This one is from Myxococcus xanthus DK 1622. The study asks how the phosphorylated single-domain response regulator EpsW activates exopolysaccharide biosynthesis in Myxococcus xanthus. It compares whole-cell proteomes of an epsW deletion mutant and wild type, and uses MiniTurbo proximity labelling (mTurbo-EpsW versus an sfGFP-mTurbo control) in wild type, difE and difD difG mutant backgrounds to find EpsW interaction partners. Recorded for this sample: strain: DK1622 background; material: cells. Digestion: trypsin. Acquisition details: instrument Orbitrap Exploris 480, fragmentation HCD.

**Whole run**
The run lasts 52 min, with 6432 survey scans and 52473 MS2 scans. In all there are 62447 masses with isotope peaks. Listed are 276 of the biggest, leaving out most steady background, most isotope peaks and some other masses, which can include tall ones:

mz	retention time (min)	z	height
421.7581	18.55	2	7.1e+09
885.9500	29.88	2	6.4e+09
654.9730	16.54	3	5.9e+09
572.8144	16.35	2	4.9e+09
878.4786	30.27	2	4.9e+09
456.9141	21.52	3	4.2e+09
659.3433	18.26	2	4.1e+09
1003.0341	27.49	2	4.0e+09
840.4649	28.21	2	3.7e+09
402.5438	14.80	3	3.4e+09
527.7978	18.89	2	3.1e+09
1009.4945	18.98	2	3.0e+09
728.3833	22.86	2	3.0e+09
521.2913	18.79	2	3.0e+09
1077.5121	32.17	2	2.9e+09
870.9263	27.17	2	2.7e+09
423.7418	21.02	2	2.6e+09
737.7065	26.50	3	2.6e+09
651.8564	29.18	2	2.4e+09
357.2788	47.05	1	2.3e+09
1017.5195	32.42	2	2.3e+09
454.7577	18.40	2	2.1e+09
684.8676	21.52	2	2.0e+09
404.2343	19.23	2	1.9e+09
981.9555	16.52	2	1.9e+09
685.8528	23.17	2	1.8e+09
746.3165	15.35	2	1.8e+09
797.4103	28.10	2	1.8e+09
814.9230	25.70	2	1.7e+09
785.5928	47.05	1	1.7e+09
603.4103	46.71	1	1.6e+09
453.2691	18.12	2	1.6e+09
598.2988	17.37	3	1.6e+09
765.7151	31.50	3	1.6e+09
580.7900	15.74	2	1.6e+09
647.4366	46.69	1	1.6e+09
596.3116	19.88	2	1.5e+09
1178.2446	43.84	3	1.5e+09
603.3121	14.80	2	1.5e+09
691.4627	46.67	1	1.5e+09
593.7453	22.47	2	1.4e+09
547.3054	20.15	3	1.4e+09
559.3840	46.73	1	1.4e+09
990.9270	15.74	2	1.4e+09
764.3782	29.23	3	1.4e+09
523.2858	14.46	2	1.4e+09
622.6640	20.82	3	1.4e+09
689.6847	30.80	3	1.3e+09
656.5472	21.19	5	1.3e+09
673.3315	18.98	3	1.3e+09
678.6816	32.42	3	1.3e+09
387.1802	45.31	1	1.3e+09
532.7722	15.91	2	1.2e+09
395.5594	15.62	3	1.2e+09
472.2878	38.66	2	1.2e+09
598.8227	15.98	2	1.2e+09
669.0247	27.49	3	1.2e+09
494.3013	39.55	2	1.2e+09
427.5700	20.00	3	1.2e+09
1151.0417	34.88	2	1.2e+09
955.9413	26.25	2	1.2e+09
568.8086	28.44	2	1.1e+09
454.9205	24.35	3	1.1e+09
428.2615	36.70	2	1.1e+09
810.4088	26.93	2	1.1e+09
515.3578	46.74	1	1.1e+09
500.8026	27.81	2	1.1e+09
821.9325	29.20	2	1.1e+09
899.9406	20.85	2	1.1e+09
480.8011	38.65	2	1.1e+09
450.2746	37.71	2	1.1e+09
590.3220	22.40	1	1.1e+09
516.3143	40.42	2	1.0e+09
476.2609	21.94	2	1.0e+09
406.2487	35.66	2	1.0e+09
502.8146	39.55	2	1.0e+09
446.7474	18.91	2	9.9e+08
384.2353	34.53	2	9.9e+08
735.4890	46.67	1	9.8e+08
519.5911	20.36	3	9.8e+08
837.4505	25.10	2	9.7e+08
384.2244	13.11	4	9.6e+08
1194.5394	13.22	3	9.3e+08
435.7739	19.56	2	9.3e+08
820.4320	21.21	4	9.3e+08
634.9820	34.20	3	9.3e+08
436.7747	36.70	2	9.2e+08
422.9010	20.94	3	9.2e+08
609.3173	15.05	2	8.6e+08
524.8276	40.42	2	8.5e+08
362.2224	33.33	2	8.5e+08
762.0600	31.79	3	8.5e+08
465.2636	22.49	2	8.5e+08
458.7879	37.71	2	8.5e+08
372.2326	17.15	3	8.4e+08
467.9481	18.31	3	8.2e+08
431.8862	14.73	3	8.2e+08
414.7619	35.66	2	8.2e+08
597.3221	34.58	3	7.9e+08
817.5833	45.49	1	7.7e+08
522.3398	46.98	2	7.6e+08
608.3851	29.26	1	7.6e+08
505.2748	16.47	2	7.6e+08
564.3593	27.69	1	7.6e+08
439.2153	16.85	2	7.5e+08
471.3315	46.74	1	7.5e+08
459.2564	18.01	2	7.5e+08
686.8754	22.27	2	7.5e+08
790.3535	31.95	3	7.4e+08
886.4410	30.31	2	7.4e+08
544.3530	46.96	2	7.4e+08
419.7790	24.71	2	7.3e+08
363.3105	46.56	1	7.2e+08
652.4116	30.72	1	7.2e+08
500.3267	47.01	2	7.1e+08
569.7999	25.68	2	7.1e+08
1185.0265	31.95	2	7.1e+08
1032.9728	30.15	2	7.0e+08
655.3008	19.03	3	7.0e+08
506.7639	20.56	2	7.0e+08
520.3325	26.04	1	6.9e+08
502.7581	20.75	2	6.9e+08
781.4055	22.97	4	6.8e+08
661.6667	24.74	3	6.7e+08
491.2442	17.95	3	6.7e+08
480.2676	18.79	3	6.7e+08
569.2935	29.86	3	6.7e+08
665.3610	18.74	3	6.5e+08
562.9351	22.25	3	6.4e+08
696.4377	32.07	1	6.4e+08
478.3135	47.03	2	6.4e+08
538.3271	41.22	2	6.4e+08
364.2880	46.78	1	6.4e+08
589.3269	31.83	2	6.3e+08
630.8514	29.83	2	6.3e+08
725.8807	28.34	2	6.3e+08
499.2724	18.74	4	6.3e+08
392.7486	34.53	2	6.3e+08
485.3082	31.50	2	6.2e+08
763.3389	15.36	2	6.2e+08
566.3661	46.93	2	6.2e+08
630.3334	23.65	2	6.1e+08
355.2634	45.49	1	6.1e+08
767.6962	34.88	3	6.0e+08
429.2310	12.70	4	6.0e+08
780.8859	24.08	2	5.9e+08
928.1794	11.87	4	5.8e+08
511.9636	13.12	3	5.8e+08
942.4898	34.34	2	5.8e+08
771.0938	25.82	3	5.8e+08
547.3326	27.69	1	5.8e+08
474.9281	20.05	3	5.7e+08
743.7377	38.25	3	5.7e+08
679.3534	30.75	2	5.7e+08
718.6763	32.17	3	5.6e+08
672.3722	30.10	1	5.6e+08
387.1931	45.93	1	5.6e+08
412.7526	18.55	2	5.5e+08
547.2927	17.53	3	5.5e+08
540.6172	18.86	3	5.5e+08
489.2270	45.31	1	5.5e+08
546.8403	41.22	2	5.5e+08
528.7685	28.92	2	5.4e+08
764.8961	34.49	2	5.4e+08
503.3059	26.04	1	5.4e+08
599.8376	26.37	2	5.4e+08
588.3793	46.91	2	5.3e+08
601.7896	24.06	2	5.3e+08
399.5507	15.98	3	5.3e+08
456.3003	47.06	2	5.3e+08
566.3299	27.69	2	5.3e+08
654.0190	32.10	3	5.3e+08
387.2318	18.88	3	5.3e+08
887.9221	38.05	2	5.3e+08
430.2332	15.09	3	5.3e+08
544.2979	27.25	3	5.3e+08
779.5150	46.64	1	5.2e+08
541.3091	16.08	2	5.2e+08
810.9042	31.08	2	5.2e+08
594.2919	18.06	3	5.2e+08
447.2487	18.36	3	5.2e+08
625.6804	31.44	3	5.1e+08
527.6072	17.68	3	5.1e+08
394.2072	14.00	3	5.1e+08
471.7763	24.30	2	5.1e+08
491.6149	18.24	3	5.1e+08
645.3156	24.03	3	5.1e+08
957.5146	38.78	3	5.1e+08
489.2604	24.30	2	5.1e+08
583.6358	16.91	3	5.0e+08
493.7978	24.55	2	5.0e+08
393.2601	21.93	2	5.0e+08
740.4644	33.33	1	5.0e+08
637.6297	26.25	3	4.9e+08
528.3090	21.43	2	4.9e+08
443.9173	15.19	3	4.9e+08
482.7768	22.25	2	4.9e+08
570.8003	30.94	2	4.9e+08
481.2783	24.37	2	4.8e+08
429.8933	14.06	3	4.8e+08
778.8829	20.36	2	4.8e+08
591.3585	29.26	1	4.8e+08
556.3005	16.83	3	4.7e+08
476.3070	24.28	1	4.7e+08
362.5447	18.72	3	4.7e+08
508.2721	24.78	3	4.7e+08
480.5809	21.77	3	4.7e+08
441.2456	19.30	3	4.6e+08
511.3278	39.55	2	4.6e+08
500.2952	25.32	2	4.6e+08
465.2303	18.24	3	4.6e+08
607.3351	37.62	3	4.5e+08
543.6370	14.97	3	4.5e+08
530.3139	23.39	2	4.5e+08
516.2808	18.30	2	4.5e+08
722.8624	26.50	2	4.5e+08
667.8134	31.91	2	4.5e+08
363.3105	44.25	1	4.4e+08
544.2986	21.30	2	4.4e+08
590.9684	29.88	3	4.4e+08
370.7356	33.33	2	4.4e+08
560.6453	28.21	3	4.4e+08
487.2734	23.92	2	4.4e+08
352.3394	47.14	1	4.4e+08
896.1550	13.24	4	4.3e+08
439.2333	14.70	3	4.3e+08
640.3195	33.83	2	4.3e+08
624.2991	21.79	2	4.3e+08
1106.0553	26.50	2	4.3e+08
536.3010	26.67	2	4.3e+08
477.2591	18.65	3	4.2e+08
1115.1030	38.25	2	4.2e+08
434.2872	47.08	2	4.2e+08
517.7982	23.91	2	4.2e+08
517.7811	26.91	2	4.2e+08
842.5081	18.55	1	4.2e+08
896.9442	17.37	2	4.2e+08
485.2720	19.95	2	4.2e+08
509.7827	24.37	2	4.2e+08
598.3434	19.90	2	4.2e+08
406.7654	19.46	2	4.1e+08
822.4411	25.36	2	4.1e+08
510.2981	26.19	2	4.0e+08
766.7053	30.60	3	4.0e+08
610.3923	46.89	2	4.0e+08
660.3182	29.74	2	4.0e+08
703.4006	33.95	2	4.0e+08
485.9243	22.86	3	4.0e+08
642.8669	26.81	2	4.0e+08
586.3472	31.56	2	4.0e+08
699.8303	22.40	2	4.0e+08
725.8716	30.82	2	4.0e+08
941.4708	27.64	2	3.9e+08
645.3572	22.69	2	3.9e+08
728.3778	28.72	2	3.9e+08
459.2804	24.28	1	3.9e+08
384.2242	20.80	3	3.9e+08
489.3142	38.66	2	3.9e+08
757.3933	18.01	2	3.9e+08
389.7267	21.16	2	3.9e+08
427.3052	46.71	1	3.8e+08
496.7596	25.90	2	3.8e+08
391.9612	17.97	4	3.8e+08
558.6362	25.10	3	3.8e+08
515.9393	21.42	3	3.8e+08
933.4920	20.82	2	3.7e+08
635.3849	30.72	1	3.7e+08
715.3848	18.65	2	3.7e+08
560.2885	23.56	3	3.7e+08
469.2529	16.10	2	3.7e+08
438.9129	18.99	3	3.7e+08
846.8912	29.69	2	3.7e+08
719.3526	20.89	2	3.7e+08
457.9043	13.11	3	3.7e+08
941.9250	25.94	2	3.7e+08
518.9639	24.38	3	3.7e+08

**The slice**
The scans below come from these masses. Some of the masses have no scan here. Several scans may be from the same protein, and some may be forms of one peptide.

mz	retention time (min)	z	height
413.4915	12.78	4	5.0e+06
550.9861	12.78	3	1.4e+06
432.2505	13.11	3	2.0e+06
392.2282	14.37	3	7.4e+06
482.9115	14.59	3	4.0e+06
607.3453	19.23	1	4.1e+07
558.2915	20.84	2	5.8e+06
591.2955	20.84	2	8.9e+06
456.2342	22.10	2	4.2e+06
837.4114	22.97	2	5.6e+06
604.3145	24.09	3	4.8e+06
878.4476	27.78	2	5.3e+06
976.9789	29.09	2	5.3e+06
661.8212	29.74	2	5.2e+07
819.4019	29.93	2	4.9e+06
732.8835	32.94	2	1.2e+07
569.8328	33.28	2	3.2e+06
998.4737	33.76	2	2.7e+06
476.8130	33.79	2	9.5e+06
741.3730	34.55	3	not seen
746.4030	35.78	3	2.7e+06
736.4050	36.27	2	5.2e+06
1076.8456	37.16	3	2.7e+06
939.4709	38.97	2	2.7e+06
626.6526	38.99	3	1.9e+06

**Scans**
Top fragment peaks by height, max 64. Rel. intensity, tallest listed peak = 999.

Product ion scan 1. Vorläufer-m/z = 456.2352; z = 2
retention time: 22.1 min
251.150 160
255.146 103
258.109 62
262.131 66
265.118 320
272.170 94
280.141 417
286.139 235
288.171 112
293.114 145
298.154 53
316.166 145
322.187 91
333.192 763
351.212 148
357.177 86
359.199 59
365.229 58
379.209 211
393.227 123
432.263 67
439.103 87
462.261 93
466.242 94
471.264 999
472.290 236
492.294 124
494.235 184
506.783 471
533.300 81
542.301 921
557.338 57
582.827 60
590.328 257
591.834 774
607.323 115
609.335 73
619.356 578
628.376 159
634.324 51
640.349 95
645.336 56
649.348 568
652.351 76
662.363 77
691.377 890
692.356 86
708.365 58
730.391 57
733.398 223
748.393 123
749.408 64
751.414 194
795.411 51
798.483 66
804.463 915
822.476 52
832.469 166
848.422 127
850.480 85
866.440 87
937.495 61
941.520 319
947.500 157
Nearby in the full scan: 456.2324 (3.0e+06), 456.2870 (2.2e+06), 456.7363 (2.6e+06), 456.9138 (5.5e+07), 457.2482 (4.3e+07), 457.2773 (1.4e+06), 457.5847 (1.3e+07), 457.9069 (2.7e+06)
Sequence: YEFTVPR (probable, 90%)
Peak labels:
- 255.146: y2-NH3+
- 265.118: a2+
- 272.170: y2+
- 293.114: b2+
- 472.290: y4+
- 619.356: y5+
- 730.391: y6-H2O+
- 748.393: y6+
Probably mixed in: ADVAAHITGTVWK (3+, m/z 456.91): b3+ 286.139, y2+ 333.192, b4+ 357.177, y3+ 432.263, y5+ 590.328, y6+ 691.377, y7+ 804.463, y8+ 941.520

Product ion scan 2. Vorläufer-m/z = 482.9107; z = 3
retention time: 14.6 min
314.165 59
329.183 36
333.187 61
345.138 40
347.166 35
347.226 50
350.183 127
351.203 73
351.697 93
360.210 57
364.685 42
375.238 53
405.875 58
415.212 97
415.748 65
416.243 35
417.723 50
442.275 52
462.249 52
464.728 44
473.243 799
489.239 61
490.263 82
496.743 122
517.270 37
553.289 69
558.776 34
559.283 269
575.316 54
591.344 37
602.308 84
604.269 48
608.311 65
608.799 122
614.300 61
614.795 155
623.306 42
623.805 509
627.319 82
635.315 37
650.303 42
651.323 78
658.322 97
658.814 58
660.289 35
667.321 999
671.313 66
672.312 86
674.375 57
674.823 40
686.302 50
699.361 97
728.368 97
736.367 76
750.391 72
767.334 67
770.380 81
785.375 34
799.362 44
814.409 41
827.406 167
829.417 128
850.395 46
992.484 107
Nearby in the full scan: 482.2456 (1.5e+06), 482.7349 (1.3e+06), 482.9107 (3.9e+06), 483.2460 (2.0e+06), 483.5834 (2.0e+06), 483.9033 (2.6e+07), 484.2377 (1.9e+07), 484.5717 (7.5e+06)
Sequence: LSEGDDRVLEASR (confident, 99%)
Peak labels:
- 329.183: y6-NH3++
- 333.187: y3+
- 415.748: y7++
- 559.283: y10++
- 575.316: y5+
- 614.795: y11-H2O++
- 623.805: y11++
- 658.322: y12-H2O++
- 658.814: y12-NH3++
- 667.321: y12++
- 674.375: y6+

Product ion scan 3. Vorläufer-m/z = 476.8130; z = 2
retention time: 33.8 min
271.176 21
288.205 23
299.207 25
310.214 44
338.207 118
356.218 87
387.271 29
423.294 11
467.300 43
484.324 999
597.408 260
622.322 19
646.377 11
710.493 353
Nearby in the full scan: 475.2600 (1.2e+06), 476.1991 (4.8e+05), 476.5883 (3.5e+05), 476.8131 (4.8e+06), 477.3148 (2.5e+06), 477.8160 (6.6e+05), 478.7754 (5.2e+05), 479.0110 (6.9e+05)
Sequence: ELLLPVLR (confident, 99%)
Peak labels:
- 271.176: y2-NH3+
- 288.205: y2+
- 299.207: y5++
- 310.214: internal-LPV
- 338.207: b3-H2O+
- 356.218: b3+
- 387.271: y3+
- 423.294: internal-LLPV
- 467.300: y4-NH3+
- 484.324: y4+
- 597.408: y5+
- 710.493: y6+

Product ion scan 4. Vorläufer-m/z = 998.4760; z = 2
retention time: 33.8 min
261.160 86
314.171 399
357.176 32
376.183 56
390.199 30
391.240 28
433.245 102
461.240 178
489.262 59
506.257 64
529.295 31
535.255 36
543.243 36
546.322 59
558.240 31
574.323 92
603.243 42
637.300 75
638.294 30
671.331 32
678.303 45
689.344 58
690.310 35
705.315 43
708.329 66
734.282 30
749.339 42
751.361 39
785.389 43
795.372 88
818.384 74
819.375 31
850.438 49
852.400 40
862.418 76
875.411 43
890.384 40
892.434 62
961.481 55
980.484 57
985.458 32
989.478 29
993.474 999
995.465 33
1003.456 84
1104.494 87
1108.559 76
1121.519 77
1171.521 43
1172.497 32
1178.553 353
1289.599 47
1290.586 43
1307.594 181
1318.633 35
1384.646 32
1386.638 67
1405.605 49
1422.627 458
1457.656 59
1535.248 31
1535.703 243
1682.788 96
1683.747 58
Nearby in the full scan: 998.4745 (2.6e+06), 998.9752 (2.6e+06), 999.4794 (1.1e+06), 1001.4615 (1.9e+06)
Sequence: AELFLDEGQPTSAMDMLK (confident, 99%)
Peak labels:
- 261.160: internal-LF
- 314.171: b3+
- 357.176: internal-PTSA
- 376.183: internal-FLD
- 390.199: internal-ELF
- 391.240: y3+
- 433.245: a4+
- 461.240: b4+
- 506.257: y4+
- 574.323: b5+
- 603.243: internal-PTSAMD
- 637.300: y5+
- 671.331: b6-H2O+
- 689.344: b6+
- 708.329: y6+
- 795.372: y7+
- 818.384: b7+
- 875.411: b8+
- 985.458: b9-H2O+
- 989.478: parent-H2O++
- 993.474: y9+
- 1003.456: b9+
- 1104.494: y10-NH3+
- 1121.519: y10+
- 1178.553: y11+
- 1289.599: y12-H2O+
- 1290.586: y12-NH3+
- 1307.594: y12+
- 1405.605: y13-NH3+
- 1422.627: y13+
- 1535.703: y14+
- 1682.788: y15+
Probably mixed in: GMTSYADYFVIASAETDR (2+, m/z 998.95): y6+ 678.303, y7+ 749.339, y8+ 862.418, y10+ 1108.559

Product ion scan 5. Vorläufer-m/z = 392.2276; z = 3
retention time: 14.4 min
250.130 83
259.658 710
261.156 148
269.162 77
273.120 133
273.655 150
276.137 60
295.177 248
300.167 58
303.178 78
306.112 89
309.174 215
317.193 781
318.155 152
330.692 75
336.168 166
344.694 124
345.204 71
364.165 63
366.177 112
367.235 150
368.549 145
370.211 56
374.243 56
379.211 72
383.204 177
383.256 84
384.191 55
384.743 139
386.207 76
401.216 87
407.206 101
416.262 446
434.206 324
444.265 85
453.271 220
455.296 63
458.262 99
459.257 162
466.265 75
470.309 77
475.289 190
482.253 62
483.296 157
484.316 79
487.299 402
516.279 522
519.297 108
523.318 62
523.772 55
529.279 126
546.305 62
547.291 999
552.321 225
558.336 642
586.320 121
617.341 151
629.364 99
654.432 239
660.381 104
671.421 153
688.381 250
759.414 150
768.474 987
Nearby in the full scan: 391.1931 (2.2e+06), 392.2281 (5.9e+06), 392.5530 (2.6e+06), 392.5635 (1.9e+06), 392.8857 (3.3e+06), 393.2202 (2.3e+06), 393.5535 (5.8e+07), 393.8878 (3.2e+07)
Sequence: APTHPLAAVAAR (confident, 99%)
Peak labels:
- 300.167: y3-NH3+
- 309.174: b6++
- 317.193: y3+
- 318.155: internal-PTH-H2O
- 336.168: internal-PTH
- 344.694: b7++
- 368.549: y11+++
- 379.211: a4+
- 384.743: y8++
- 407.206: b4+
- 416.262: y4+
- 453.271: y9++
- 487.299: y5+
- 546.305: internal-PTHPL
- 552.321: y11++
- 558.336: y6+
- 617.341: b6+
- 660.381: a7+
- 671.421: y7+
- 688.381: b7+
- 759.414: b8+
- 768.474: y8+
Probably mixed in: KVTEAGLTINK (3+, m/z 391.90): y2+ 261.156, y3+ 374.243, b4+ 458.262, y4+ 475.289, b6+ 586.320

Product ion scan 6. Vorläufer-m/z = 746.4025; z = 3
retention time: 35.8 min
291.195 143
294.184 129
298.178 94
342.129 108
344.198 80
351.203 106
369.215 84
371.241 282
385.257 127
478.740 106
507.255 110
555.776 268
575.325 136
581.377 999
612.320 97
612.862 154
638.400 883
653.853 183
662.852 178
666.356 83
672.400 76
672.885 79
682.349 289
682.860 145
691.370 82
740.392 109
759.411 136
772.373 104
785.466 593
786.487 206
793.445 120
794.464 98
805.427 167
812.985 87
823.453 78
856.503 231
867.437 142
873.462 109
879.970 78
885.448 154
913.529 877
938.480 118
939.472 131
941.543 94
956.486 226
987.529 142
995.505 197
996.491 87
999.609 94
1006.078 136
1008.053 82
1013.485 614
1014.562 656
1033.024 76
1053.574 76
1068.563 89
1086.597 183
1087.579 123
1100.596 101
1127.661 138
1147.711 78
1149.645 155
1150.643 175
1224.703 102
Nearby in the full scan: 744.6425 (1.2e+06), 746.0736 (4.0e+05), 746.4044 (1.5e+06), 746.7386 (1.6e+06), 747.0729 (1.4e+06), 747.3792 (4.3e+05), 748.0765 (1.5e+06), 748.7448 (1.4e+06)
Sequence: TPVSQN[Deamidated]GSLAGPLTGAFGPLPVR (probable, 90%)
Peak labels:
- 291.195: y5++
- 298.178: b3+
- 369.215: internal-GPLT
- 371.241: y3+
- 581.377: y5+
- 612.862: y12++
- 638.400: y6+
- 740.392: parent-H2O+++
- 785.466: y7+
- 856.503: y8+
- 867.437: b9-H2O+
- 885.448: b9+
- 913.529: y9+
- 956.486: b10+
- 1013.485: b11+
- 1014.562: y10+
- 1068.563: y22++
- 1127.661: y11+
- 1224.703: y12+

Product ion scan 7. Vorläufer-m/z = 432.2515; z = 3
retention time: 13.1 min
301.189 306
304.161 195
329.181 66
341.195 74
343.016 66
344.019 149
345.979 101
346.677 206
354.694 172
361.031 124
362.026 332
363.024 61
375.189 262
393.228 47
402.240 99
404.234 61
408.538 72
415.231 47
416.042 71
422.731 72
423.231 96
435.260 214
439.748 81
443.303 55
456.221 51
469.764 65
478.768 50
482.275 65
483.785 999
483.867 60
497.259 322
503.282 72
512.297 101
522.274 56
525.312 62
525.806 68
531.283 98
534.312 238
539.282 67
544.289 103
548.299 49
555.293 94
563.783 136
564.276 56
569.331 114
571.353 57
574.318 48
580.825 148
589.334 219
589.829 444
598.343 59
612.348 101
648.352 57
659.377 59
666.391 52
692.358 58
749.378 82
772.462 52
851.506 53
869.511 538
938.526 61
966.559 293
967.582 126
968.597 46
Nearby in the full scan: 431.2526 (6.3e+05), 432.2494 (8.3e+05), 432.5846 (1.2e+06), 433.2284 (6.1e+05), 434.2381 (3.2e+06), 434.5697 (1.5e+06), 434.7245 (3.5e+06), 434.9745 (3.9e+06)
Sequence: VQTPPLKETPGK (confident, 99%)
Peak labels:
- 301.189: y3+
- 329.181: b3+
- 402.240: y4+
- 435.260: y8++
- 483.785: y9++
- 525.312: y10-H2O++
- 525.806: y10-NH3++
- 531.283: y5+
- 534.312: y10++
- 569.331: internal-PLKET
- 589.334: y11-H2O++
- 589.829: y11-NH3++
- 598.343: y11++
- 659.377: y6+
- 666.391: internal-PPLKET
- 772.462: y7+
- 851.506: y8-H2O+
- 869.511: y8+
- 966.559: y9+

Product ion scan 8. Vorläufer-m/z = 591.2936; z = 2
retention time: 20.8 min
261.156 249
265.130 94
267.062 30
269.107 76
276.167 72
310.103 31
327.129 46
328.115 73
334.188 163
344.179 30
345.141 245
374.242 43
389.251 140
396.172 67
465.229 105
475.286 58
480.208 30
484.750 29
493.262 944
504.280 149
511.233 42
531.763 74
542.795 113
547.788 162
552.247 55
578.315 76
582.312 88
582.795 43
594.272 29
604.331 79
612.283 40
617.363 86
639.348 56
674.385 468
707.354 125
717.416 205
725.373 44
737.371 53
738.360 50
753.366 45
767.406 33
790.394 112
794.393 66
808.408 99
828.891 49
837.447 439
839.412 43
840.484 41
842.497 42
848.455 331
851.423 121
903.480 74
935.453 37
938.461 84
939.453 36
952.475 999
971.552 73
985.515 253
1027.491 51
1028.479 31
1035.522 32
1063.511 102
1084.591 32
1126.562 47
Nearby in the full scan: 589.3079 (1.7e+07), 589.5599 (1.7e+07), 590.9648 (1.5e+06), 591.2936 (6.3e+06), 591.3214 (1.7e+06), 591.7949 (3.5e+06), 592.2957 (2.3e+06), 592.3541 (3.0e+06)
Sequence: TQDYGLDITR (confident, 99%)
Peak labels:
- 276.167: y2+
- 327.129: b3-H2O+
- 328.115: b3-NH3+
- 345.141: b3+
- 389.251: y3+
- 504.280: y4+
- 531.763: y9-H2O++
- 617.363: y5+
- 674.385: y6+
- 837.447: y7+
- 935.453: y8-NH3+
- 952.475: y8+
- 1063.511: y9-NH3+

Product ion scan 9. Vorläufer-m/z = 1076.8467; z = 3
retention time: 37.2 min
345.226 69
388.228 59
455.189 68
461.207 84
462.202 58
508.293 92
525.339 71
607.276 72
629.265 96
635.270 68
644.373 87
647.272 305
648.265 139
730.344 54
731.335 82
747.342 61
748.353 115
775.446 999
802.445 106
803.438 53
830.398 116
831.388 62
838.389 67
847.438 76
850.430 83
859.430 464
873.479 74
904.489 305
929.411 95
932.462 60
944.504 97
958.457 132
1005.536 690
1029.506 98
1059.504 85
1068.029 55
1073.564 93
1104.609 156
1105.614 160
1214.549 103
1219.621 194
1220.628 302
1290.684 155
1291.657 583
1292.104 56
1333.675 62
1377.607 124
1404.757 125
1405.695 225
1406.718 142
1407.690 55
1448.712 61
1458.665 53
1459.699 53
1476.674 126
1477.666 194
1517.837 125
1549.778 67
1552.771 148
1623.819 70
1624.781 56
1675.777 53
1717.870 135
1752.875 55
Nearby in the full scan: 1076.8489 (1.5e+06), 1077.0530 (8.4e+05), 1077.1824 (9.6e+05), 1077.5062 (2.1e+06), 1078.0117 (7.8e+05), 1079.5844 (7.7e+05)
Sequence: MDLTGEPGQGDLYVQAFDADVTEPGLYVAR at M+1 (confident, 99%)
Peak labels:
- 345.226: y3+
- 388.228: y7++
- 455.189: internal-PGQGD
- 461.207: b4+
- 462.202: internal-QAFD
- 508.293: y4+
- 629.265: b6-H2O+
- 647.272: b6+
- 775.446: y7+
- 904.489: y8+
- 929.411: b9+
- 1005.536: y9+
- 1104.609: y10+
- 1105.614: y10+ isotope
- 1214.549: b12+
- 1219.621: y11+
- 1220.628: y11+ isotope
- 1290.684: y12+
- 1377.607: b13+
- 1405.695: y13+
- 1458.665: b14-H2O+
- 1476.674: b14+
- 1477.666: b14+ isotope
- 1552.771: y14+
- 1623.819: y15+
- 1675.777: b16+

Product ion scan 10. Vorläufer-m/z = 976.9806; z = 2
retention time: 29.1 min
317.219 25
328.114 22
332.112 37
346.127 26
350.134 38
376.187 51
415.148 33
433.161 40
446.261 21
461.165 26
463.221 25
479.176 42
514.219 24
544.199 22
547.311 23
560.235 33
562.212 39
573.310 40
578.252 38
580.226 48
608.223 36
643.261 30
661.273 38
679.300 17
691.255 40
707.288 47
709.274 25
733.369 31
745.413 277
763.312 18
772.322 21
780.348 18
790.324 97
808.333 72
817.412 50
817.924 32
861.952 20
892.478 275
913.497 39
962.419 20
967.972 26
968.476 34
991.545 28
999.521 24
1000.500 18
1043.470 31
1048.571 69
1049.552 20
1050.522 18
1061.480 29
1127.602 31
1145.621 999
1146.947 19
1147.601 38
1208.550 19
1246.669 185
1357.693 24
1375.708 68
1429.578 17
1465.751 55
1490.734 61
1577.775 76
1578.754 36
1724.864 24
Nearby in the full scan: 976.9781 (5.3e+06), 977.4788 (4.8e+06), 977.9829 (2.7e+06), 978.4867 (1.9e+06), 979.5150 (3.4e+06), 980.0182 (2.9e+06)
Sequence: VEFSDETPGVFPTTEGLK (confident, 99%)
Peak labels:
- 317.219: y3+
- 328.114: internal-DET-H2O
- 332.112: internal-SDE
- 346.127: internal-DET
- 350.134: internal-FSD
- 376.187: b3+
- 446.261: y4+
- 463.221: b4+
- 479.176: internal-EFSD
- 547.311: y5+
- 560.235: b5-H2O+
- 573.310: y11++
- 578.252: b5+
- 707.288: b6+
- 745.413: y7+
- 780.348: a7+
- 790.324: b7-H2O+
- 808.333: b7+
- 892.478: y8+
- 962.419: b9+
- 967.972: parent-H2O++
- 968.476: parent-NH3++
- 991.545: y9+
- 1043.470: b10-H2O+
- 1048.571: y10+
- 1061.480: b10+
- 1127.602: y11-H2O+
- 1145.621: y11+
- 1208.550: b11+
- 1246.669: y12+
- 1357.693: y13-H2O+
- 1375.708: y13+
- 1490.734: y14+
- 1577.775: y15+
- 1724.864: y16+

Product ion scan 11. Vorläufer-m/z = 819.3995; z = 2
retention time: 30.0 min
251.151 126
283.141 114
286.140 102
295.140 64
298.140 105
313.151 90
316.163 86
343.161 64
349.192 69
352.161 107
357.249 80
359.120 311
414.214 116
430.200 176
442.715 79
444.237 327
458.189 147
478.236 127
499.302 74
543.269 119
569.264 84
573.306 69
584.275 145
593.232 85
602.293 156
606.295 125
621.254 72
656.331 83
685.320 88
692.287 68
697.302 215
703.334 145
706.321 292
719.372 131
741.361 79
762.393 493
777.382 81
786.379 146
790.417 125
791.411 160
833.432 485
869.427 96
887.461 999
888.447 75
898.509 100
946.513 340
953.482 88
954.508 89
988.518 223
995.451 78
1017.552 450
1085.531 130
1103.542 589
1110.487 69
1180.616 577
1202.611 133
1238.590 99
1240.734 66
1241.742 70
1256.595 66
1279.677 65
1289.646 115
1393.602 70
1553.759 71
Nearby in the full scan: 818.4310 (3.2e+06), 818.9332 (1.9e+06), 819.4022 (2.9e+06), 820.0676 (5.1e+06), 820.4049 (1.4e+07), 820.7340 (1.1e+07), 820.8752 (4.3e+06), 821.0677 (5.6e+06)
Sequence: DAGDVYALAGQSLMAR (probable, 90%)
Peak labels:
- 343.161: internal-AGDV
- 359.120: b4+
- 458.189: b5+
- 621.254: b6+
- 692.287: b7+
- 762.393: y7+
- 833.432: y8+
- 946.513: y9+
- 1017.552: y10+
- 1180.616: y11+
- 1279.677: y12+
Probably mixed in: EGVPFANATPNASVDTPALQEMAK (3+, m/z 820.07): b3+ 286.140, y3+ 349.192, y4+ 478.236, y5+ 606.295, y6+ 719.372, b8+ 786.379, y7+ 790.417, y8+ 887.461, y9+ 988.518, y10+ 1103.542, y11+ 1202.611, b13+ 1256.595, y12+ 1289.646

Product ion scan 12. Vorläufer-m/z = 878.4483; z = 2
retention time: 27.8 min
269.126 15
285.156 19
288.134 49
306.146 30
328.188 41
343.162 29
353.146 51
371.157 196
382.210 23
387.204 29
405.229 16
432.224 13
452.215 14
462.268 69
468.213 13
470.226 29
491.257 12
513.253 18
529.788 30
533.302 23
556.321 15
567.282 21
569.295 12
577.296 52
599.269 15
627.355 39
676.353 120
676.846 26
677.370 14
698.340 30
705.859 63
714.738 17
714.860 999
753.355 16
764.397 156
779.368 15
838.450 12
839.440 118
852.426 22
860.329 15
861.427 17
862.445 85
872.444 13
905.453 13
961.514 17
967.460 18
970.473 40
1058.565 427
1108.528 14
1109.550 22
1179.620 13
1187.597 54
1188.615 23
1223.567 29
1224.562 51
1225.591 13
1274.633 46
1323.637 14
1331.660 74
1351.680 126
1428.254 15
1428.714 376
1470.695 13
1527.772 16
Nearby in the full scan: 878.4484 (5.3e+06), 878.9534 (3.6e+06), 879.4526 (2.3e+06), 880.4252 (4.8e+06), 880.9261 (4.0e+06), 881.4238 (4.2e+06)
Sequence: VEVPGSEPVWVDTSVR (confident, 99%)
Peak labels:
- 328.188: b3+
- 371.157: internal-PGSE
- 462.268: y4+
- 468.213: internal-PGSEP
- 529.788: y9++
- 567.282: internal-PGSEPV
- 569.295: b6+
- 577.296: y5+
- 698.340: b7+
- 705.859: y13-H2O++
- 714.860: y13++
- 764.397: y14++
- 862.445: y7+
- 961.514: y8+
- 1058.565: y9+
- 1179.620: b11+
- 1187.597: y10+
- 1274.633: y11+
- 1331.660: y12+
- 1428.714: y13+
- 1527.772: y14+
Probably mixed in: VGQFVDGFENAVSGTAR (2+, m/z 877.43): b3+ 285.156, b4+ 432.224, y5+ 491.257, y12+ 1223.567

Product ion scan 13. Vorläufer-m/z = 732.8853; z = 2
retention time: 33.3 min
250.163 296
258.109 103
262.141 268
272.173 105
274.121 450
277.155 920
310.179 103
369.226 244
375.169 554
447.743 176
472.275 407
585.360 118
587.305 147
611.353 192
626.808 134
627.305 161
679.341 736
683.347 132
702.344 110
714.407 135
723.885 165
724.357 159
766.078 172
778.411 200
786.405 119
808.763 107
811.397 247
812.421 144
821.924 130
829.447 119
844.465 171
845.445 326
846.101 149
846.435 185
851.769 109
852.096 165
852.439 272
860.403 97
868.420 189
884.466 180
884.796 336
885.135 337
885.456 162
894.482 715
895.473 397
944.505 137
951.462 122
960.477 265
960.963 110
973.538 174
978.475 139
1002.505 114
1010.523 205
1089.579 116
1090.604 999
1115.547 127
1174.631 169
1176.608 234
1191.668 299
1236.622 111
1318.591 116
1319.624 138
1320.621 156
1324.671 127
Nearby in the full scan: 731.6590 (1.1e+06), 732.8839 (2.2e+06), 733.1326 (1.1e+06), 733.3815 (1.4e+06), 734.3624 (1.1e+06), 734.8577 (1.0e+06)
Sequence: C[Carbamidomethyl]LTPVPELWPPR (probable, 90%)
Peak labels:
- 272.173: y2+
- 274.121: b2+
- 369.226: y3+
- 375.169: b3+
- 447.743: y7++
- 723.885: parent-H2O++
- 894.482: y7+
- 1090.604: y9+
- 1174.631: y10-NH3+
- 1191.668: y10+

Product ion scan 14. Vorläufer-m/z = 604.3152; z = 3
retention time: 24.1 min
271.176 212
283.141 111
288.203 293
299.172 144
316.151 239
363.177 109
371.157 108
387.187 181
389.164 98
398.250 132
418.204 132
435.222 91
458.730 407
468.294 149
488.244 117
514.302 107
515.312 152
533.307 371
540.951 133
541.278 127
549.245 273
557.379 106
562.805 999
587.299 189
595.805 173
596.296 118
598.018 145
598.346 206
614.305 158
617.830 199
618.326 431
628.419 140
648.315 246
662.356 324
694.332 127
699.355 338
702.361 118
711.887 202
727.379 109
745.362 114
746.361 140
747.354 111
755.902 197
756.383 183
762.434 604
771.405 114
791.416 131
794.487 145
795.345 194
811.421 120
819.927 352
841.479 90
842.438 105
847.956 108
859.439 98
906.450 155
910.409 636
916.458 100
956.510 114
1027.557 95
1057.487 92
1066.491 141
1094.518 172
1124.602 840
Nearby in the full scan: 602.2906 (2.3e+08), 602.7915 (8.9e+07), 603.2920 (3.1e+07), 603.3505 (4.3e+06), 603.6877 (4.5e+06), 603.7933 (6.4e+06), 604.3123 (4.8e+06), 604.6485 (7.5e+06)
Sequence: TASEVAQPAGHPVFMLR (confident, 99%)
Peak labels:
- 271.176: y2-NH3+
- 288.203: y2+
- 299.172: internal-VAQ
- 316.151: internal-SEV
- 363.177: internal-PAGH
- 371.157: b4-H2O+
- 387.187: internal-ASEV
- 389.164: b4+
- 488.244: b5+
- 562.805: y10++
- 614.305: b13-H2O++
- 618.326: y11-NH3++
- 662.356: y12++
- 711.887: y13++
- 762.434: y6+
- 811.421: y15-NH3++
- 819.927: y15++
- 956.510: y8+
- 1027.557: y9+
- 1124.602: y10+

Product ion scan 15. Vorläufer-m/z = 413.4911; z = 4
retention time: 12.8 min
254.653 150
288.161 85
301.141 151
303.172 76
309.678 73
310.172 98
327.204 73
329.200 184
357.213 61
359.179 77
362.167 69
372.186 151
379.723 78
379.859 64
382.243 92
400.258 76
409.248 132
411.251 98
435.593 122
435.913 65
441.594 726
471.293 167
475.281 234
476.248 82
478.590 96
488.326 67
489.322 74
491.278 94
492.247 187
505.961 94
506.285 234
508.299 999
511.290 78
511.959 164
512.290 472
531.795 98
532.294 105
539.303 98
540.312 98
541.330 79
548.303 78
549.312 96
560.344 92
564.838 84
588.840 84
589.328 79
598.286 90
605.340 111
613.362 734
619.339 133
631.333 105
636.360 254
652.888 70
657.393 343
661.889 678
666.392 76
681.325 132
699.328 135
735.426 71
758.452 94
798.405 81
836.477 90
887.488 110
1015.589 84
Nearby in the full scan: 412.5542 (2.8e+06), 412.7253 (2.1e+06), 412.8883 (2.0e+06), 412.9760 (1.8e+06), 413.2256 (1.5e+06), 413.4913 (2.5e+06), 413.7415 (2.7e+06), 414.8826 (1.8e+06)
Compared with scan 7, the neutral mass is about 356.20 Da heavier. Moved by the same mass, divided by the ion's charge: that scan's y3+ to 657.393 (y6+ here), y4+ to 758.452 (y7+ here), y5+ to 887.488 (y8+ here), y6+ to 1015.589 (y9+ here), y8++ to 613.362 (y11++ here).
Sequence: VQTPPLKETPGKEVK (confident, 99%)
Peak labels:
- 329.200: y6++
- 357.213: y3-H2O+
- 379.723: y7++
- 409.248: y11+++
- 441.594: y12+++
- 475.281: y13+++
- 508.299: y9++
- 511.290: internal-PGKEV
- 560.344: y5+
- 564.838: y10++
- 613.362: y11++
- 619.339: b6-NH3+
- 636.360: b6+
- 652.888: y12-H2O++
- 657.393: y6+
- 661.889: y12++
- 758.452: y7+
- 887.488: y8+
- 1015.589: y9+
Probably mixed in: TLGAKDPETVQPHVR (4+, m/z 412.73): y3+ 411.251, b5+ 471.293, y6+ 735.426, y7+ 836.477

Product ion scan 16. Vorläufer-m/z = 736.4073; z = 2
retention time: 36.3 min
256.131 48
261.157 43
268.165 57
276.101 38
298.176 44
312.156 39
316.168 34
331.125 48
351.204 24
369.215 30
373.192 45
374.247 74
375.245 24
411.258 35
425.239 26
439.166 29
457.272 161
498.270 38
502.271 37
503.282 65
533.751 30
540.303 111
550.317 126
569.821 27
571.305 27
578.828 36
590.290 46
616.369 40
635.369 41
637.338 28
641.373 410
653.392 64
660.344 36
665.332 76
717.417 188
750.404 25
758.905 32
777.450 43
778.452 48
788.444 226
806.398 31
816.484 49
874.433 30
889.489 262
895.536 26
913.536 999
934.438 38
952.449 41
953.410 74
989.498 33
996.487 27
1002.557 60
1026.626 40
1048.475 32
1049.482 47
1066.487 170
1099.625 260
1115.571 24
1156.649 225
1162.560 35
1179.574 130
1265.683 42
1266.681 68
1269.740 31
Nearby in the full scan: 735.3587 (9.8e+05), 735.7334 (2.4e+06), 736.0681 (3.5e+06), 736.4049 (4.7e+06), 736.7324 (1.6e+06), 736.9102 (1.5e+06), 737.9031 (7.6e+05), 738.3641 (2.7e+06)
Sequence: MALGPLTFPAQLGR (confident, 99%)
Peak labels:
- 268.165: internal-LGP
- 316.168: b3+
- 369.215: internal-GPLT
- 373.192: b4+
- 550.317: y10++
- 569.821: y11-H2O++
- 578.828: y11++
- 635.369: y12++
- 641.373: y6+
- 788.444: y7+
- 889.489: y8+
- 1099.625: y10+
- 1156.649: y11+
- 1269.740: y12+
Probably mixed in: LIM[Oxidation]QYASENLIPVTLELGGK (3+, m/z 735.73): y3+ 261.157, b4+ 502.271, y5+ 503.282, y6+ 616.369, b5+ 665.332, y7+ 717.417, y8+ 816.484, y9+ 913.536, b8+ 952.449, y10+ 1026.626, b9+ 1066.487, b10+ 1179.574

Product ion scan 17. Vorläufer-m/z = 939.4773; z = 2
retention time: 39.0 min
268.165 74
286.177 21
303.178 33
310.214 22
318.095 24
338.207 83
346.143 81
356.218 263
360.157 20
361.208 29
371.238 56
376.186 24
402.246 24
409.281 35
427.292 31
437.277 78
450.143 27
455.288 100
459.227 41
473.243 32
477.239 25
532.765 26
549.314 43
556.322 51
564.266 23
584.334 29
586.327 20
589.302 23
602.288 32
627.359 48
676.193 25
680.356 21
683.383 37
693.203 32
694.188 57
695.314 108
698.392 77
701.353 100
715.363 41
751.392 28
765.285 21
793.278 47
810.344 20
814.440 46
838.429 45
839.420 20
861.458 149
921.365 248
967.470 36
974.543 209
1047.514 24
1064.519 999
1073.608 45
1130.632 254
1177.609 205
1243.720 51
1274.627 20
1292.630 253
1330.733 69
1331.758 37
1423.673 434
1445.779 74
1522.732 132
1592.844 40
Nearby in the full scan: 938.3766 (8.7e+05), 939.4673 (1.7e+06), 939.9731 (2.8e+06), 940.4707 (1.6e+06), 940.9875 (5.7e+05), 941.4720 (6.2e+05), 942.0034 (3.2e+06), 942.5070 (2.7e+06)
Sequence: ELLVMDLPESAMFVQR (confident, 99%)
Peak labels:
- 303.178: y2+
- 338.207: b3-H2O+
- 346.143: internal-VMD
- 356.218: b3+
- 360.157: internal-MDL
- 402.246: y3+
- 427.292: a4+
- 437.277: b4-H2O+
- 455.288: b4+
- 459.227: internal-LVMD
- 532.765: y9++
- 549.314: y4+
- 586.327: b5+
- 589.302: y10++
- 680.356: y5+
- 701.353: b6+
- 751.392: y6+
- 814.440: b7+
- 838.429: y7+
- 967.470: y8+
- 1064.519: y9+
- 1177.609: y10+
- 1274.627: y11-H2O+
- 1292.630: y11+
- 1423.673: y12+
- 1522.732: y13+
Probably mixed in: ATLFDSLGVLYAAGQPVR (2+, m/z 939.51): b3+ 286.177, y3+ 371.238, y5+ 556.322, y6+ 627.359, y7+ 698.392, y8+ 861.458, y9+ 974.543, y10+ 1073.608, y11+ 1130.632, y12+ 1243.720, y14+ 1445.779, y15+ 1592.844

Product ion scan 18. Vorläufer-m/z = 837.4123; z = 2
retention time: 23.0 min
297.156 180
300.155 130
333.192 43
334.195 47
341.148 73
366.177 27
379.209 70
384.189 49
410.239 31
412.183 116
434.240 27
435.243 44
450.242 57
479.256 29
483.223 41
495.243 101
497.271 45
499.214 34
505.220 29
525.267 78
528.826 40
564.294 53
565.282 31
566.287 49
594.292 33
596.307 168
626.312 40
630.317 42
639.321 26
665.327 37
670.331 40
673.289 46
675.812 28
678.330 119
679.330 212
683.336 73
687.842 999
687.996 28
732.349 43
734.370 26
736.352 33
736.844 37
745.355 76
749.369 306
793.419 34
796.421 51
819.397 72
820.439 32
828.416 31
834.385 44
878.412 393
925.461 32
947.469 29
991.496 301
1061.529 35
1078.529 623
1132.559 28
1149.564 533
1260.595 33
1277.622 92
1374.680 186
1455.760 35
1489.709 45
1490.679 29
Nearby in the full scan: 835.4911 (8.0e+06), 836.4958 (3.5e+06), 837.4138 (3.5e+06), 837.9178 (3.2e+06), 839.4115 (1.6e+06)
Sequence: LADPQASLEANNAFGR (confident, 99%)
Peak labels:
- 297.156: internal-PQA
- 300.155: b3+
- 341.148: internal-DPQ
- 379.209: y3+
- 384.189: internal-PQAS
- 412.183: internal-ADPQ
- 450.242: y4+
- 497.271: a5+
- 525.267: b5+
- 564.294: y5+
- 566.287: y11-H2O++
- 596.307: b6+
- 626.312: internal-PQASLE
- 630.317: y12-H2O++
- 639.321: y12++
- 665.327: b7-H2O+
- 678.330: y6+
- 679.330: y13-NH3++
- 683.336: b7+
- 687.842: y13++
- 732.349: y7-NH3+
- 736.352: y14-H2O++
- 736.844: y14-NH3++
- 745.355: y14++
- 749.369: y7+
- 796.421: b8+
- 828.416: parent-H2O++
- 878.412: y8+
- 925.461: b9+
- 991.496: y9+
- 1078.529: y10+
- 1149.564: y11+
- 1260.595: y12-NH3+
- 1277.622: y12+
- 1374.680: y13+
- 1489.709: y14+

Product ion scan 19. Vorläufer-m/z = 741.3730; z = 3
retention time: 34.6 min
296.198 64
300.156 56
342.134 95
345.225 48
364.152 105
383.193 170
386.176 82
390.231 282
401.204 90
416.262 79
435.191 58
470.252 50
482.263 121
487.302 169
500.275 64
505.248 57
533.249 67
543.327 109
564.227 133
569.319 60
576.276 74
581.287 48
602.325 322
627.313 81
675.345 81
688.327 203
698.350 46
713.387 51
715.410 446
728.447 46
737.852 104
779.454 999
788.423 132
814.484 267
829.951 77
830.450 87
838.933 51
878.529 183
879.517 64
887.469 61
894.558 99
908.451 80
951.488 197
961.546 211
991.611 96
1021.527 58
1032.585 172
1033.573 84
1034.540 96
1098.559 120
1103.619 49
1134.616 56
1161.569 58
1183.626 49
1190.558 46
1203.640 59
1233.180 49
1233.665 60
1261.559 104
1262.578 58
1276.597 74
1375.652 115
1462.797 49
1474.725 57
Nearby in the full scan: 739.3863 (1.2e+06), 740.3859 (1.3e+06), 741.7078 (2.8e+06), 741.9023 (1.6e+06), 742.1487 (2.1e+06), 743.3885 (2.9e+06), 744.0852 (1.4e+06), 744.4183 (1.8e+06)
Sequence: AYEAEPVSGGSAAAFVLDAAAVR (confident, 99%)
Peak labels:
- 345.225: y3+
- 364.152: b3+
- 416.262: y4+
- 435.191: b4+
- 487.302: y5+
- 564.227: b5+
- 602.325: y6+
- 715.410: y7+
- 814.484: y8+
- 829.951: y18++
- 830.450: y18++ isotope
- 961.546: y9+
- 1032.585: y10+
- 1103.619: y11+
- 1261.559: b14+
Probably mixed in: ADITVVDVSGLHAGPTPEDVLVPLVHSAR (4+, m/z 741.90): b3+ 300.156, b4+ 401.204, b5+ 500.275, y5+ 569.319, y7+ 779.454, y9+ 991.611

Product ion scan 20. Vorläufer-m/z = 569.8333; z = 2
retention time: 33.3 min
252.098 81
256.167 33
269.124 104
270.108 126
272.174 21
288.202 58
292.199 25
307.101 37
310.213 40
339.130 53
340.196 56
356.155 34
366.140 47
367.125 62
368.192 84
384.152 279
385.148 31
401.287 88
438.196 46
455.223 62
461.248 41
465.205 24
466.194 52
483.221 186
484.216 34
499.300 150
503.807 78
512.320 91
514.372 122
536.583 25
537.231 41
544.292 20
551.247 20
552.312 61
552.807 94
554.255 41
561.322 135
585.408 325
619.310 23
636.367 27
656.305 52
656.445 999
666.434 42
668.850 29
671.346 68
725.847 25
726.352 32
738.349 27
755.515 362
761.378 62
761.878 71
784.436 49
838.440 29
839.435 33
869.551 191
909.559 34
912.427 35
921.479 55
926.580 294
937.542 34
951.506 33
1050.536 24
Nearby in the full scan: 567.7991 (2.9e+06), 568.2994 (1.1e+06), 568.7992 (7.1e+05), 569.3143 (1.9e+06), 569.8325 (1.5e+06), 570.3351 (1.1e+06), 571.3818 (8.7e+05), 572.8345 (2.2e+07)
Sequence: DPGNVAALLLR (confident, 99%)
Peak labels:
- 252.098: b3-H2O+
- 256.167: internal-AAL
- 269.124: internal-PGN
- 270.108: b3+
- 288.202: y2+
- 356.155: a4+
- 366.140: b4-H2O+
- 367.125: b4-NH3+
- 368.192: internal-PGNV
- 384.152: b4+
- 401.287: y3+
- 455.223: a5+
- 465.205: b5-H2O+
- 466.194: b5-NH3+
- 483.221: b5+
- 503.807: y10-NH3++
- 512.320: y10++
- 514.372: y4+
- 537.231: b6-NH3+
- 554.255: b6+
- 561.322: parent-NH3++
- 585.408: y5+
- 656.445: y6+
- 755.515: y7+
- 869.551: y8+
- 909.559: y9-NH3+
- 926.580: y9+

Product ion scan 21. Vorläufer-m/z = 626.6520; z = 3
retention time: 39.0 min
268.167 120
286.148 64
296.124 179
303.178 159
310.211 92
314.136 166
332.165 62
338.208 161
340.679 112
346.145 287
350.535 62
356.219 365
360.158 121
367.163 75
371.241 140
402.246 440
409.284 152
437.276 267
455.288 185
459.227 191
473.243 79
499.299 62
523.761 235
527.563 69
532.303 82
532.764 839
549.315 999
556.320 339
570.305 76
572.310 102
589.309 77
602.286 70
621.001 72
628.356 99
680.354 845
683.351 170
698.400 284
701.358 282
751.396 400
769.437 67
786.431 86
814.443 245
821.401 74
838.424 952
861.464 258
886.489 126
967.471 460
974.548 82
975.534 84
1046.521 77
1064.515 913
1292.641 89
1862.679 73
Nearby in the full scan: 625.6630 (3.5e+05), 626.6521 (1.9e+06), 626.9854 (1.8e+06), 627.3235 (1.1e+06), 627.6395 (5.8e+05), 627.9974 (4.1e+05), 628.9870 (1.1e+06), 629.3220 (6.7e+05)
The same neutral mass as scan 17, at another charge and at about the same time. The peaks in common include scan 17's y5+, y6+, y7+, y8+, y9+, y9++, y10++ and y11+.
Sequence: ELLVMDLPESAMFVQR (confident, 99%)
Peak labels:
- 286.148: y2-NH3+
- 296.124: internal-PES-H2O
- 303.178: y2+
- 314.136: internal-PES
- 332.165: y5-NH3++
- 338.208: b3-H2O+
- 340.679: y5++
- 346.145: internal-VMD
- 356.219: b3+
- 360.158: internal-MDL
- 402.246: y3+
- 437.276: b4-H2O+
- 455.288: b4+
- 459.227: internal-LVMD
- 523.761: y9-H2O++
- 532.764: y9++
- 549.315: y4+
- 589.309: y10++
- 680.354: y5+
- 683.351: b6-H2O+
- 701.358: b6+
- 751.396: y6+
- 814.443: b7+
- 821.401: y7-NH3+
- 838.424: y7+
- 967.471: y8+
- 1046.521: y9-H2O+
- 1064.515: y9+
- 1292.641: y11+
Probably mixed in: ATLFDSLGVLYAAGQPVR (3+, m/z 626.68): y3+ 371.241, y4+ 499.299, y5+ 556.320, y7+ 698.400, y8+ 861.464, y9+ 974.548

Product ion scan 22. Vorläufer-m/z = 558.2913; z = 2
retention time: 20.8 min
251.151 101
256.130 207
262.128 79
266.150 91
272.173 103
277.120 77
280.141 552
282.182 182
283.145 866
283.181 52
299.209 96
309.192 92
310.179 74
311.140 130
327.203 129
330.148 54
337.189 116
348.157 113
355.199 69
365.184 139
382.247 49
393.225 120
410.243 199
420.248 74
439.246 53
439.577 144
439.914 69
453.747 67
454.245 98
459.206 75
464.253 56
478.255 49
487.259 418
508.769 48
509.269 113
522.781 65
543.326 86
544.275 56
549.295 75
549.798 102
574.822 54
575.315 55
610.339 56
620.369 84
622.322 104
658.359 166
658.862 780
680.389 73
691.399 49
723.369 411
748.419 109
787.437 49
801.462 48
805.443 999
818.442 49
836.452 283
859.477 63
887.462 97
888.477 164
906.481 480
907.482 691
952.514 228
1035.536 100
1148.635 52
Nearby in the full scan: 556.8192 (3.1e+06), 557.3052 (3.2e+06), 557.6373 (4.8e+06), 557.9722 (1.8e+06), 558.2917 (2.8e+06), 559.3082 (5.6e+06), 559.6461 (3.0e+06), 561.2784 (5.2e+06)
Sequence: YFGGASLSSVK (confident, 99%)
Peak labels:
- 283.145: a2+
- 311.140: b2+
- 420.248: y4+
- 549.295: parent-H2O++
- 549.798: parent-H2O++ isotope
- 620.369: y6+
- 691.399: y7+
- 748.419: y8+
- 787.437: y9-H2O+
- 805.443: y9+
- 952.514: y10+
Probably mixed in: APSVPALQPEHSAIPR (3+, m/z 557.30): b3+ 256.130, y2+ 272.173, b4+ 355.199, y5+ 543.326, y6+ 680.389, y8+ 906.481

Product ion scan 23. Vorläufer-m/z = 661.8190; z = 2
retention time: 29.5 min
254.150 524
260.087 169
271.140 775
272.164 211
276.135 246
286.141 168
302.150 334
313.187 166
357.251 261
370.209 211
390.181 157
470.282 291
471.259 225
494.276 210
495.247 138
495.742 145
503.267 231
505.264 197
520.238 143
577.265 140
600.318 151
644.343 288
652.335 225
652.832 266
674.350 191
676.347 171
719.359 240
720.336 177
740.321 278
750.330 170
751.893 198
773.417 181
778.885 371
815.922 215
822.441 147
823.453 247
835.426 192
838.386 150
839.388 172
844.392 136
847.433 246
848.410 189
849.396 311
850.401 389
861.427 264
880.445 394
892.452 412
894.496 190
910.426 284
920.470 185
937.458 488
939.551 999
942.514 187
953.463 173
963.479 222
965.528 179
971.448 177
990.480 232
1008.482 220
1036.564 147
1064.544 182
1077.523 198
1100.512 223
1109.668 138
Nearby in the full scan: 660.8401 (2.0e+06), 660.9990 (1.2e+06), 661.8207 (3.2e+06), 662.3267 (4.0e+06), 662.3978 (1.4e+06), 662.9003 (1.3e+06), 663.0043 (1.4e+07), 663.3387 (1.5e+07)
Sequence: AAQVTFENFQAP (probable, 90%)
Peak labels:
- 271.140: b3+
- 370.209: b4+
- 471.259: b5+
- 600.318: b6-H2O+
- 844.392: b8-NH3+
- 990.480: b9-H2O+
- 1008.482: b9+

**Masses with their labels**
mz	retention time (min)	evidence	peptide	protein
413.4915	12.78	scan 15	VQTPPLKETPGKEVK	Lipoprotein (Q1DD51)
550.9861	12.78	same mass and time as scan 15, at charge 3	VQTPPLKETPGKEVK	Lipoprotein (Q1DD51)
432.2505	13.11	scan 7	VQTPPLKETPGK	Lipoprotein (Q1DD51)
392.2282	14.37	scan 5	APTHPLAAVAAR	Lipoprotein (Q1DD51)
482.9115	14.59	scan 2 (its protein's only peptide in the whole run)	LSEGDDRVLEASR	Uncharacterized protein (Q1DBU5) (rests on one peptide)
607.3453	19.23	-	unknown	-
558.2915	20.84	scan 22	YFGGASLSSVK	Lipoprotein (Q1DD51)
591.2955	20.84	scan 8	TQDYGLDITR	DUF1444 domain-containing protein (Q1CWR2)
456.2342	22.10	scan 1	YEFTVPR	Lipoprotein (Q1DD51)
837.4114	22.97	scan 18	LADPQASLEANNAFGR	Lipoprotein (Q1DD51)
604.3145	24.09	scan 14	TASEVAQPAGHPVFMLR	Lipoprotein (Q1DD51)
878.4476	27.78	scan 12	VEVPGSEPVWVDTSVR	Lipoprotein (Q1DD51)
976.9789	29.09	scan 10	VEFSDETPGVFPTTEGLK	Lipoprotein (Q1DD51)
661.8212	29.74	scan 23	AAQVTFENFQAP	DUF1444 domain-containing protein (Q1CWR2)
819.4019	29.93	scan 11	DAGDVYALAGQSLMAR	Lipoprotein (Q1DD51)
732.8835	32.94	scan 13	C[Carbamidomethyl]LTPVPELWPPR	DUF1444 domain-containing protein (Q1CWR2)
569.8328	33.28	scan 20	DPGNVAALLLR	Lipoprotein (Q1DD51)
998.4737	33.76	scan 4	AELFLDEGQPTSAMDMLK	Lipoprotein (Q1DD51)
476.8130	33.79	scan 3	ELLLPVLR	DUF1444 domain-containing protein (Q1CWR2)
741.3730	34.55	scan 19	AYEAEPVSGGSAAAFVLDAAAVR	Lipoprotein (Q1DD51)
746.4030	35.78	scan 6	TPVSQN[Deamidated]GSLAGPLTGAFGPLPVR	Lipoprotein (Q1DD51)
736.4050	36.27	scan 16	MALGPLTFPAQLGR	Lipoprotein (Q1DD51)
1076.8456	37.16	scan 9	MDLTGEPGQGDLYVQAFDADVTEPGLYVAR at M+1	Lipoprotein (Q1DD51)
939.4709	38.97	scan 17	ELLVMDLPESAMFVQR	DUF1444 domain-containing protein (Q1CWR2)
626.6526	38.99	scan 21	ELLVMDLPESAMFVQR	DUF1444 domain-containing protein (Q1CWR2)

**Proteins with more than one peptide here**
- Scans 1, 4, 5, 6, 7, 9, 10, 11, 12, 14, 15, 16, 18, 19, 20 and 22: 16 peptides of Lipoprotein (MXAN_1162, Q1DD51). These scans cover residues 77-92, 111-122, 206-228, 237-266, 353-370, 446-491, 680-702, 994-1009, 1039-1053, 1103-1113, 1128-1134, 1144-1157 and 1191-1206 of its 1259 residues.
- Scans 3, 8, 13, 17, 21 and 23: 5 peptides of DUF1444 domain-containing protein (MXAN_7048, Q1CWR2). These scans cover residues 77-86, 136-143, 172-187, 416-427 and 444-455 of its 455 residues.